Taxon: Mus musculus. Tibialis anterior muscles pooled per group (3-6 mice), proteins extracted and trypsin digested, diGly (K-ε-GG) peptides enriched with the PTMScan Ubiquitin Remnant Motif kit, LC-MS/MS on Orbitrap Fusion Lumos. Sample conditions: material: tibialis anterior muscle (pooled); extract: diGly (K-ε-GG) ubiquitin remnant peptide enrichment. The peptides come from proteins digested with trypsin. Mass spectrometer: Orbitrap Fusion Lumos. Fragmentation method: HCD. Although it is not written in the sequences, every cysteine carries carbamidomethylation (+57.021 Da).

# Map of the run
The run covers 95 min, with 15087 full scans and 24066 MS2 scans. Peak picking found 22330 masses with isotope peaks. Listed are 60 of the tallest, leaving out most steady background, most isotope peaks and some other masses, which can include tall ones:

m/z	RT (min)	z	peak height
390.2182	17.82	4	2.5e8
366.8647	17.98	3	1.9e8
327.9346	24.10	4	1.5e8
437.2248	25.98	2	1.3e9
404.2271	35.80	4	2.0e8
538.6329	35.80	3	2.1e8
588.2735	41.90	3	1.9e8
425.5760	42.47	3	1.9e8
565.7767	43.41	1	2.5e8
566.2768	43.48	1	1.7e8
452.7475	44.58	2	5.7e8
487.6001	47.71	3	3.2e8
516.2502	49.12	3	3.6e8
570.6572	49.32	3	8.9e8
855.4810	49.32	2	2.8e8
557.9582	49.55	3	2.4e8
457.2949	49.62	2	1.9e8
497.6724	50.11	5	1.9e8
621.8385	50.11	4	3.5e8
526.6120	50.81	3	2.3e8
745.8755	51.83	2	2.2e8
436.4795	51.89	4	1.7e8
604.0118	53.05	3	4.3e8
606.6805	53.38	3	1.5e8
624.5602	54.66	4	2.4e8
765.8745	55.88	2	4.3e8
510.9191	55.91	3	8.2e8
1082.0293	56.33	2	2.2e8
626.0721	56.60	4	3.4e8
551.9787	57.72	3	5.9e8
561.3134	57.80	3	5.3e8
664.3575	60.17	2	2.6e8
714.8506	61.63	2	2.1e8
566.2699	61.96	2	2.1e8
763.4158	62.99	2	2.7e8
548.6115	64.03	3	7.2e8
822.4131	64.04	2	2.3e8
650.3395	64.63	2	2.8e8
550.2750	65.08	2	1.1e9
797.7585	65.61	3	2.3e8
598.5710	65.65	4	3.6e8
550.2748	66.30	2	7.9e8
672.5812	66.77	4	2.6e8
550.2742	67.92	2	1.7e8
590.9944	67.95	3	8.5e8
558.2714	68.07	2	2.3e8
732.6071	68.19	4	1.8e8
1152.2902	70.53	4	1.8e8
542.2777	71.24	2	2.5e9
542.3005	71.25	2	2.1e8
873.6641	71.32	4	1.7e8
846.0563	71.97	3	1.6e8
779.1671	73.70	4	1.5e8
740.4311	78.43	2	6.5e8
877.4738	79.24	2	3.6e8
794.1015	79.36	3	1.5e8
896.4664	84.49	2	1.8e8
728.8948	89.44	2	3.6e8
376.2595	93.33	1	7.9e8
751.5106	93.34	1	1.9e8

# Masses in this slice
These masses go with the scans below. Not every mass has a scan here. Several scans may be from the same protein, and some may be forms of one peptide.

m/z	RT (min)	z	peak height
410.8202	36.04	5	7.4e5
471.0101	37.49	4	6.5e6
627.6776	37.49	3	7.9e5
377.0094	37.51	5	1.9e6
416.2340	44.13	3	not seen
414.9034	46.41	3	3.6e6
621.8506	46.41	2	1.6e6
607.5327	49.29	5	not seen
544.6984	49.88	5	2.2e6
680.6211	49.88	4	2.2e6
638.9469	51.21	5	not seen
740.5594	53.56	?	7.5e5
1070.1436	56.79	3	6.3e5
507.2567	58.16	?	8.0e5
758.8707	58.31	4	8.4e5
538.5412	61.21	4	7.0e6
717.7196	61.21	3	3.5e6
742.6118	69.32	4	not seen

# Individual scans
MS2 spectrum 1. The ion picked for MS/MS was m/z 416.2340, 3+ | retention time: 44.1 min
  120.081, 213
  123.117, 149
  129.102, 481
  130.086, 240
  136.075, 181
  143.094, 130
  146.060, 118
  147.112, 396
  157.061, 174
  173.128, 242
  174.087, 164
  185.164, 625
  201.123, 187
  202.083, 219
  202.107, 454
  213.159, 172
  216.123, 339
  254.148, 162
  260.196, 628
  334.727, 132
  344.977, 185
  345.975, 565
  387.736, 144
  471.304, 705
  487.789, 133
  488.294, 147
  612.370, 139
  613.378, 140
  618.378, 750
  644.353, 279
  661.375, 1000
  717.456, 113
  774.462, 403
Interpretation: NSASLIW(+3.99)ARPK (confidence 90%)
Protein: Titin (Ttn, A2ASS6)
Interpreted peaks:
m/z 129.10: y1-H2O
m/z 130.09: y1-NH3
m/z 147.11: y1
m/z 174.09: a2
m/z 202.08: b2
m/z 387.74: y6++
m/z 471.30: y4
m/z 487.79: y8++
m/z 488.29: y8++ isotope
m/z 644.35: y5-NH3
m/z 661.38: y5
m/z 774.46: y6

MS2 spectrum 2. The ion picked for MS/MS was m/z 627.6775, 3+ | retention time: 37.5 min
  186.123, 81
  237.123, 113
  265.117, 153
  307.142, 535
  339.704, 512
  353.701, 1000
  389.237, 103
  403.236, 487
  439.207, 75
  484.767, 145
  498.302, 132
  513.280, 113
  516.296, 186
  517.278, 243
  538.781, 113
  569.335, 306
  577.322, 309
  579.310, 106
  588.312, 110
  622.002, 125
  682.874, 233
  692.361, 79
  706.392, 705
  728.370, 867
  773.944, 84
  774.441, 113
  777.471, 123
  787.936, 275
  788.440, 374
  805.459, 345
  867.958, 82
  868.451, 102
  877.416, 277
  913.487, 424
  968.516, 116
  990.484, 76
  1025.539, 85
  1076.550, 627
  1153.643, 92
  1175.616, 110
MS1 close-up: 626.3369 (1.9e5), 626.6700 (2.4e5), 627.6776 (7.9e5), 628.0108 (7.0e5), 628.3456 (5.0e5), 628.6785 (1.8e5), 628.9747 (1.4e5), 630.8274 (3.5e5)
Interpretation: LRVEAHVYGKPNPICK (confidence 99%)
Protein: Titin (Ttn, A2ASS6)
Interpreted peaks:
m/z 186.12: int. GK
m/z 307.14: y2
m/z 353.70: b6++
m/z 403.24: b7++
m/z 484.77: b8++
m/z 498.30: b4
m/z 513.28: b9++
m/z 517.28: y4
m/z 538.78: y9++
m/z 569.34: b5
m/z 577.32: b10++
m/z 588.31: y10++
m/z 622.00: precursor-NH3+++
m/z 682.87: b12++
m/z 692.36: y12++
m/z 706.39: b6
m/z 728.37: y6
m/z 777.47: a7
m/z 787.94: b14++
m/z 788.44: b7-NH3
m/z 805.46: b7
m/z 867.96: b15++
m/z 913.49: y8
m/z 968.52: b8
m/z 1025.54: b9
m/z 1076.55: y9
m/z 1153.64: b10
m/z 1175.62: y10

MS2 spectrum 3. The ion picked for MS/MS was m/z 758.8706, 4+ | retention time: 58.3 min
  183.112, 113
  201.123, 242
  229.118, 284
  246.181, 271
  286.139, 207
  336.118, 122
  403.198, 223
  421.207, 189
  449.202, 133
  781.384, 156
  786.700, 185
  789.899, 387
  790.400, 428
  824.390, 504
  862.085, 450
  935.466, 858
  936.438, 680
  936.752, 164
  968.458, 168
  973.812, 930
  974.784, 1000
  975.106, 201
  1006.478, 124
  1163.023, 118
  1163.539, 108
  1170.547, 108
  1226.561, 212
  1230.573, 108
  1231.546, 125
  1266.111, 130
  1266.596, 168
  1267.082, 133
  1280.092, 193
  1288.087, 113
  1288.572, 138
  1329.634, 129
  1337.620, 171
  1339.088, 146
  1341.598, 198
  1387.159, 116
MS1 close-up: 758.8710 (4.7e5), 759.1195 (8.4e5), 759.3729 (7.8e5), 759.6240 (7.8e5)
Interpretation: IDGYIISYREEDQPADRWTEYSVVK (confidence 90%)
Protein: Titin (Ttn, A2ASS6)
Interpreted peaks:
m/z 201.12: a2
m/z 229.12: b2
m/z 246.18: y2
m/z 286.14: b3
m/z 336.12: int. DGY
m/z 421.21: a4
m/z 449.20: b4
m/z 781.38: y13-NH3++
m/z 786.70: y19+++
m/z 789.90: y13++
m/z 790.40: y13++ isotope
m/z 824.39: y20+++
m/z 862.09: y21+++
m/z 935.47: y23+++
m/z 973.81: y24+++
m/z 1170.55: y19-H2O++

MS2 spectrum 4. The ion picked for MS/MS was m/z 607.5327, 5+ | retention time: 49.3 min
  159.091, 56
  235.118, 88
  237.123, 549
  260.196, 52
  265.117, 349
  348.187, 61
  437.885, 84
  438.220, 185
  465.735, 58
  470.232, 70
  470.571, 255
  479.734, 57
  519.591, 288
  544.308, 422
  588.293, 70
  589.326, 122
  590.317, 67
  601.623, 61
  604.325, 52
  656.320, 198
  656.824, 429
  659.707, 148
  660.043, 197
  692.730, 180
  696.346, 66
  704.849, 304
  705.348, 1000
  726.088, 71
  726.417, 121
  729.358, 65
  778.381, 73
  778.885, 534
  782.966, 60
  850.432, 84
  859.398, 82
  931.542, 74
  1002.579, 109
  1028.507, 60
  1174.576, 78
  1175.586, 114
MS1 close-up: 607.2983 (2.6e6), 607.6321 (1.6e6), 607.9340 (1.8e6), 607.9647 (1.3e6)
Interpretation: WKKGDDEVVTSSHLAIHKADGSSVLIIK (confidence 90%)
Protein: Titin (Ttn, A2ASS6)
Interpreted peaks:
m/z 159.09: imm(W)
m/z 260.20: y2
m/z 479.73: b8++
m/z 659.71: y19+++
m/z 660.04: y19+++ isotope
m/z 692.73: y20+++
m/z 782.97: y15++
m/z 859.40: b7
m/z 931.54: y9
m/z 1002.58: y10

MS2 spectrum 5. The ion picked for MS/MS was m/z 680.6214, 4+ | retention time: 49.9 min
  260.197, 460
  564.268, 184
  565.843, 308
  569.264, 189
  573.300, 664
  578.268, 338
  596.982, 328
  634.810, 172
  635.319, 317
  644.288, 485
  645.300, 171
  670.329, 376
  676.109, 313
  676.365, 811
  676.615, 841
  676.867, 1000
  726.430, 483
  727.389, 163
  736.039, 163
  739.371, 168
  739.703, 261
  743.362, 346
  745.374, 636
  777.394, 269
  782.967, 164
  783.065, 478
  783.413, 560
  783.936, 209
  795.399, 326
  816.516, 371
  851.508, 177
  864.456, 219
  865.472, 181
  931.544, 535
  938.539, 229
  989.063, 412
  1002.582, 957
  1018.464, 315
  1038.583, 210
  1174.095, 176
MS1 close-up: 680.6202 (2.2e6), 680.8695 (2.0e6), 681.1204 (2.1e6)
Against scan 4, this peptide measures about 314.17 Da lighter. Recurring here: scan 4's y2, y9, y10 and y15++.
Interpretation: KGDDEVVTSSHLAIHKADGSSVLIIK (confidence 99%)
Protein: Titin (Ttn, A2ASS6)
Interpreted peaks:
m/z 260.20: y2
m/z 565.84: y11++
m/z 569.26: b11-H2O++
m/z 573.30: b16+++
m/z 578.27: b11++
m/z 596.98: b17+++
m/z 634.81: b12++
m/z 635.32: b18+++
m/z 644.29: b6
m/z 670.33: b13++
m/z 676.11: precursor-H2O++++
m/z 676.37: precursor-NH3++++
m/z 676.62: precursor-NH3++++ isotope
m/z 676.87: precursor-NH3++++ 2nd isotope
m/z 726.43: y14++
m/z 743.36: b7
m/z 745.37: b22+++
m/z 782.97: y15++
m/z 783.07: b23+++
m/z 795.40: b15++
m/z 816.52: y8
m/z 851.51: y16++
m/z 864.46: y25+++
m/z 931.54: y9
m/z 938.54: y18++
m/z 989.06: y19++
m/z 1002.58: y10
m/z 1018.46: b10
m/z 1038.58: y20++
m/z 1174.10: b23++

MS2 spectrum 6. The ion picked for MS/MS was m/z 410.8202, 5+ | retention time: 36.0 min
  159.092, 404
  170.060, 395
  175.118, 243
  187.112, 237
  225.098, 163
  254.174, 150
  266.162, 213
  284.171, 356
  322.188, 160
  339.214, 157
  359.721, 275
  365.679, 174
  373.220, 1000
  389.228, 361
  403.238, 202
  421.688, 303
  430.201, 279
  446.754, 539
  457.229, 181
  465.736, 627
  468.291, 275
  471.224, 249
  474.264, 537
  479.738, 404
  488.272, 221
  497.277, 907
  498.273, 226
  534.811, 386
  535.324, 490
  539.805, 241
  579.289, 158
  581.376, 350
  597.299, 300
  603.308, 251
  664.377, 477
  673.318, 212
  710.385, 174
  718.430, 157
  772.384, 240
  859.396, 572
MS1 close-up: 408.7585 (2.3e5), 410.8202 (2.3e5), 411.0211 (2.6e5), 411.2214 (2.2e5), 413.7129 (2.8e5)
Interpretation: WKKGDDEVVTSSHLAIHK (confidence 99%)
Protein: Titin (Ttn, A2ASS6)
Interpreted peaks:
m/z 159.09: imm(W)
m/z 225.10: int. SH
m/z 266.16: y2-H2O
m/z 284.17: y2
m/z 322.19: int. HLA
m/z 359.72: y6++
m/z 365.68: b6++
m/z 403.24: y7++
m/z 421.69: b7-NH3++
m/z 430.20: b7++
m/z 446.75: y8++
m/z 468.29: y4
m/z 471.22: b8-NH3++
m/z 479.74: b8++
m/z 488.27: y9-H2O++
m/z 497.28: y9++
m/z 581.38: y5
m/z 718.43: y6
m/z 859.40: b7

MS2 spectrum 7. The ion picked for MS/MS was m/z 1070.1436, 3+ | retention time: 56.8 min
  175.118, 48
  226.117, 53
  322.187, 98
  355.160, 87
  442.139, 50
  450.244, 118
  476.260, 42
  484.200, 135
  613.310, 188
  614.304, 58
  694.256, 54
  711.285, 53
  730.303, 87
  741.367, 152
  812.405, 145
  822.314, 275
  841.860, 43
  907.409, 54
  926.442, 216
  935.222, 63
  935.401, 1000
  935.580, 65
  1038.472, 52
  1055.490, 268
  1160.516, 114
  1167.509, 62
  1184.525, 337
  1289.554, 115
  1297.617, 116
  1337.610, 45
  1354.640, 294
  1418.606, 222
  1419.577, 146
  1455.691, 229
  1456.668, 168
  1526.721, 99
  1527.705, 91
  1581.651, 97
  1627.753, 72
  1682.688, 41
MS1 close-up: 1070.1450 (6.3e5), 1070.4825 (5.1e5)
Interpretation: CN(-17.03)TTPHQIPQEEYTATGLEENAQYQFR (confidence 60%); or CNTTPHQ(-17.03)IPQEEYTATGLEENAQYQFR (confidence 10%)
Localization is not certain.
Protein: Titin (Ttn, A2ASS6), if the peptide is right
Interpreted peaks (first sequence):
m/z 175.12: y1
m/z 226.12: int. PQ
m/z 322.19: y2
m/z 355.16: int. PQE
m/z 442.14: b4-H2O
m/z 450.24: y3
m/z 476.26: int. PHQI
m/z 484.20: int. PQEE
m/z 613.31: y4
m/z 694.26: b6
m/z 741.37: y5
m/z 812.41: y6
m/z 822.31: b7
m/z 841.86: b14++
m/z 907.41: a8
m/z 926.44: y7
m/z 935.40: b8
m/z 1038.47: y8-NH3
m/z 1055.49: y8
m/z 1160.52: b10
m/z 1167.51: y9-NH3
m/z 1184.53: y9
m/z 1289.55: b11
m/z 1297.62: y10
m/z 1337.61: y11-NH3
m/z 1354.64: y11
m/z 1418.61: b12
m/z 1455.69: y12
m/z 1526.72: y13
m/z 1581.65: b13
m/z 1627.75: y14
m/z 1682.69: b14

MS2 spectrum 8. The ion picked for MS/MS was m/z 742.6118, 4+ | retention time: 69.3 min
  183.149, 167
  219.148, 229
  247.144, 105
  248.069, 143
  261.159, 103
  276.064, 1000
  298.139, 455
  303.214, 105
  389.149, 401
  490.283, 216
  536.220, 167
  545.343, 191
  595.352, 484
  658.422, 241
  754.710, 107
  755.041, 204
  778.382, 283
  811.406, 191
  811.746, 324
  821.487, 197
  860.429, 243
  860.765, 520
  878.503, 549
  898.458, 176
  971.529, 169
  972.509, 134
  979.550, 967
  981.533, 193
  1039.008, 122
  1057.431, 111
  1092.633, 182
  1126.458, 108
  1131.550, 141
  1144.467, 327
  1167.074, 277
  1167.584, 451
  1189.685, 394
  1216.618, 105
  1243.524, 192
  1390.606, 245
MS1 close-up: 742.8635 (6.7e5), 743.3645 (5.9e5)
Interpretation: DCIFVAWDRPDSDGGSPITGYLIERK (confidence 99%)
Protein: Titin (Ttn, A2ASS6)
Interpreted peaks:
m/z 219.15: int. FV-CO
m/z 247.14: int. FV
m/z 248.07: a2
m/z 261.16: int. IF
m/z 276.06: b2
m/z 303.21: y2
m/z 389.15: b3
m/z 490.28: y8++
m/z 536.22: b4
m/z 545.34: y4
m/z 595.35: y10++
m/z 658.42: y5
m/z 754.71: y20+++
m/z 755.04: y20+++ isotope
m/z 778.38: y21+++
m/z 811.41: y22+++
m/z 811.75: y22+++ isotope
m/z 821.49: y6
m/z 860.43: y23+++
m/z 860.77: y23+++ isotope
m/z 878.50: y7
m/z 972.51: y18-NH3++
m/z 979.55: y8
m/z 1092.63: y9
m/z 1131.55: y20++
m/z 1167.07: y21++
m/z 1167.58: y21++ isotope
m/z 1189.69: y10
m/z 1216.62: y22++

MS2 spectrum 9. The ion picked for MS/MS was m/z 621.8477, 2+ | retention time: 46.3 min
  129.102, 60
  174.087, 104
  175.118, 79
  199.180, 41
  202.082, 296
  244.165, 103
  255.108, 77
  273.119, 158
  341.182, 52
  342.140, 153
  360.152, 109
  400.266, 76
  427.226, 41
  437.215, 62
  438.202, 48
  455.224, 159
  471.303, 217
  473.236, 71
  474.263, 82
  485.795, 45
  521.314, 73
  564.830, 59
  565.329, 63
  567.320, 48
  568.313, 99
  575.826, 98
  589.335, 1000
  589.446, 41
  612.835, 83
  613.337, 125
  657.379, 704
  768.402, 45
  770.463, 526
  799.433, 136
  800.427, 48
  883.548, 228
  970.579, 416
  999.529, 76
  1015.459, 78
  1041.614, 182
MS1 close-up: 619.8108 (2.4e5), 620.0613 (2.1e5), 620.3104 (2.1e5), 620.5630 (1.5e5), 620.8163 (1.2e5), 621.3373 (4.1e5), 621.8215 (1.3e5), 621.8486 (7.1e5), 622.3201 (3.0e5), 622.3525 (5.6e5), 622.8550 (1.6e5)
Against scan 1, the neutral mass is about 4.00 Da lighter. Recurring here: scan 1's b2 and y4. Moved by the same mass, divided by the ion's charge: scan 1's y5 to 657.38, y6 to 770.46, y8++ to 485.80.
Interpretation: NSASLIWARPK (confidence 90%)
Protein: Titin (Ttn, A2ASS6)
Interpreted peaks:
m/z 129.10: y1-H2O
m/z 174.09: a2
m/z 202.08: b2
m/z 244.17: y2
m/z 255.11: b3-H2O
m/z 273.12: b3
m/z 342.14: b4-H2O
m/z 360.15: b4
m/z 400.27: y3
m/z 455.22: b5-H2O
m/z 471.30: y4
m/z 473.24: b5
m/z 485.80: y8++
m/z 521.31: y9++
m/z 564.83: y10++
m/z 565.33: y10++ isotope
m/z 568.31: b6-H2O
m/z 612.84: precursor-H2O++
m/z 613.34: precursor-NH3++
m/z 657.38: y5
m/z 770.46: y6
m/z 883.55: y7
m/z 970.58: y8
m/z 999.53: b9
m/z 1041.61: y9

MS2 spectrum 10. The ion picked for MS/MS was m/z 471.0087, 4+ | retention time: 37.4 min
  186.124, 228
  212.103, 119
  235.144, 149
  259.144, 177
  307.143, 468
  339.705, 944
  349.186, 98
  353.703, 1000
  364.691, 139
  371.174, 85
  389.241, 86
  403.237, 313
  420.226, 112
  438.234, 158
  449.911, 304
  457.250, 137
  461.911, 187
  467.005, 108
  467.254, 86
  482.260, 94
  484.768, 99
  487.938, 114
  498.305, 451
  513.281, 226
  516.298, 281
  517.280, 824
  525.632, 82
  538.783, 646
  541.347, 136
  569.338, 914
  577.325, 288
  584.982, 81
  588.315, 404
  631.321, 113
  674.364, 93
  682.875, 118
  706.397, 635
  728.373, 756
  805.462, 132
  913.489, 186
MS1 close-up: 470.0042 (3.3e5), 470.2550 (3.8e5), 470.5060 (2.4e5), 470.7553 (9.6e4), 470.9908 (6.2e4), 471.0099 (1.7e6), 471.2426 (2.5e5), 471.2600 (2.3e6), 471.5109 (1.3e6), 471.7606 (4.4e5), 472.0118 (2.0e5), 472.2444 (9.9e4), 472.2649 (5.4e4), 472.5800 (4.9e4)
Same neutral mass as scan 2, in a different charge state and at about the same time. Shared peaks include that scan's b10++, b12++, y2, y4, y6, y8, y9++ and y10++.
Interpretation: LRVEAHVYGKPNPICK (confidence 99%)
Protein: Titin (Ttn, A2ASS6)
Interpreted peaks:
m/z 186.12: int. GK
m/z 212.10: int. PN
m/z 259.14: y4++
m/z 307.14: y2
m/z 349.19: int. YGK
m/z 353.70: b6++
m/z 364.69: y6++
m/z 371.17: int. PIC
m/z 403.24: b7++
m/z 420.23: y3
m/z 438.23: y11+++
m/z 457.25: y8++
m/z 461.91: y12+++
m/z 484.77: b8++
m/z 487.94: b13+++
m/z 498.31: b4
m/z 513.28: b9++
m/z 517.28: y4
m/z 525.63: b14+++
m/z 538.78: y9++
m/z 541.35: a5
m/z 569.34: b5
m/z 577.33: b10++
m/z 588.32: y10++
m/z 631.32: y5
m/z 674.36: b12-NH3++
m/z 682.88: b12++
m/z 706.40: b6
m/z 728.37: y6
m/z 805.46: b7
m/z 913.49: y8

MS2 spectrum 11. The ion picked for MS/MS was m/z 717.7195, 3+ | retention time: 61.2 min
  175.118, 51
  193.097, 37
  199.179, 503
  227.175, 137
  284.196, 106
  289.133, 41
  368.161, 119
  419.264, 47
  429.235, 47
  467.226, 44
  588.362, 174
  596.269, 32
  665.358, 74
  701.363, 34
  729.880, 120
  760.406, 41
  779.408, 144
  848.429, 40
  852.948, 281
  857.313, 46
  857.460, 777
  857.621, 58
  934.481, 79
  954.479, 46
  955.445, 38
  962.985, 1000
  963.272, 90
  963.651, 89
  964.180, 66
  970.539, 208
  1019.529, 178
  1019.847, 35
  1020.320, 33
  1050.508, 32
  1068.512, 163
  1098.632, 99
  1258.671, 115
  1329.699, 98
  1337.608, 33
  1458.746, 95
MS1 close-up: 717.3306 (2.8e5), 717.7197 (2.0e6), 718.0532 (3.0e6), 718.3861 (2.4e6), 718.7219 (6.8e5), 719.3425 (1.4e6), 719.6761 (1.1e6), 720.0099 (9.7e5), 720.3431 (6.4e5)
Interpretation: IIGYFVEACKLPGDKWVR (confidence 99%)
Protein: Titin (Ttn, A2ASS6)
Interpreted peaks:
m/z 175.12: y1
m/z 199.18: a2
m/z 227.18: b2
m/z 284.20: b3
m/z 289.13: int. CK
m/z 368.16: int. GYF
m/z 429.24: y7++
m/z 467.23: int. GYFV
m/z 588.36: y4
m/z 665.36: y11++
m/z 729.88: y12++
m/z 760.41: y6
m/z 779.41: y13++
m/z 852.95: y14++
m/z 857.46: y7
m/z 934.48: y15++
m/z 954.48: y16-NH3++
m/z 962.99: y16++
m/z 970.54: y8
m/z 1019.53: y17++
m/z 1098.63: y9
m/z 1258.67: y10
m/z 1329.70: y11
m/z 1458.75: y12

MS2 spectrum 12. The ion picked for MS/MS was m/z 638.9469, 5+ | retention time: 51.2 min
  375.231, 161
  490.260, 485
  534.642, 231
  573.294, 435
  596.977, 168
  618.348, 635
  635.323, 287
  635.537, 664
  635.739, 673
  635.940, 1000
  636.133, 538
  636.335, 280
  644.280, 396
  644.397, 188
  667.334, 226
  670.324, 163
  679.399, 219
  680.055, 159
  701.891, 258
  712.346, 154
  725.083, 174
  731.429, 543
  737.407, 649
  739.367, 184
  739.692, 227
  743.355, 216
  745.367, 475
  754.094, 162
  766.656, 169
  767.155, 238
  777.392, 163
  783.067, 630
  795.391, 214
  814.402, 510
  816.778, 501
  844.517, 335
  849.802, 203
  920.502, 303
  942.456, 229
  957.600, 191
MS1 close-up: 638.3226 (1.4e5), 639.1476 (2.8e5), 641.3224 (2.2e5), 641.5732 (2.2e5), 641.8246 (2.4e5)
Compared with scan 5, the neutral mass is about 471.24 Da heavier. Recurring here: that scan's b7, b13++, b15++, b16+++, b17+++, b18+++, b22+++ and b23+++. Moved by the same mass: that scan's y2 to 731.43 (y6 here).
Interpretation: KGDDEVVTSSHLAIHKADGSSVLIIKDVTR (confidence 99%)
Protein: Titin (Ttn, A2ASS6)
Interpreted peaks:
m/z 375.23: y3
m/z 490.26: y4
m/z 534.64: y15+++
m/z 573.29: b16+++
m/z 596.98: b17+++
m/z 618.35: y5
m/z 635.32: b18+++
m/z 635.54: precursor-NH3^5
m/z 635.74: precursor-NH3^5 isotope
m/z 635.94: precursor-NH3^5 2nd isotope
m/z 644.28: b6
m/z 670.32: b13++
m/z 679.40: y19+++
m/z 701.89: y13++
m/z 712.35: b21+++
m/z 725.08: y20+++
m/z 731.43: y6
m/z 737.41: y14++
m/z 743.36: b7
m/z 745.37: b22+++
m/z 754.09: y21+++
m/z 783.07: b23+++
m/z 795.39: b15++
m/z 816.78: y23+++
m/z 844.52: y7
m/z 849.80: y24+++
m/z 957.60: y8

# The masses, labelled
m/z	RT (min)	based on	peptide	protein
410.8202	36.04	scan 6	WKKGDDEVVTSSHLAIHK	Ttn
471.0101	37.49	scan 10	LRVEAHVYGKPNPICK	Ttn
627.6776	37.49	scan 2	LRVEAHVYGKPNPICK	Ttn
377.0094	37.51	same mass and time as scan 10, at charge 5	LRVEAHVYGKPNPICK	Ttn
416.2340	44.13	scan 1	NSASLIW(+3.99)ARPK	Ttn
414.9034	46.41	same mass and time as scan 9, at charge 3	NSASLIWARPK	Ttn
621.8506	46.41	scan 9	NSASLIWARPK	Ttn
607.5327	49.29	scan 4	WKKGDDEVVTSSHLAIHKADGSSVLIIK	Ttn
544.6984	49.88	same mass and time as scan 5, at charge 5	KGDDEVVTSSHLAIHKADGSSVLIIK	Ttn
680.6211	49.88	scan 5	KGDDEVVTSSHLAIHKADGSSVLIIK	Ttn
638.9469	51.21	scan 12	KGDDEVVTSSHLAIHKADGSSVLIIKDVTR	Ttn
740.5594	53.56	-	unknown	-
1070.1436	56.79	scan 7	CN(-17.03)TTPHQIPQEEYTATGLEENAQYQFR (uncertain)	Ttn, if the peptide is right
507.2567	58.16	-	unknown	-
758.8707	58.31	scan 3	IDGYIISYREEDQPADRWTEYSVVK	Ttn
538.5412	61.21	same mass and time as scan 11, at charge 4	IIGYFVEACKLPGDKWVR	Ttn
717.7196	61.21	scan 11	IIGYFVEACKLPGDKWVR	Ttn
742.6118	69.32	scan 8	DCIFVAWDRPDSDGGSPITGYLIERK	Ttn

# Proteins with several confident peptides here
- Scans 1, 2, 3, 4, 5, 6, 8, 9, 10, 11 and 12: 9 peptides of Titin (Ttn, A2ASS6). These scans cover residues 20619-20643, 20705-20752, 20895-20920, 20993-21003 and 21010-21027 of its 35213 residues. Scan 7 may belong here too.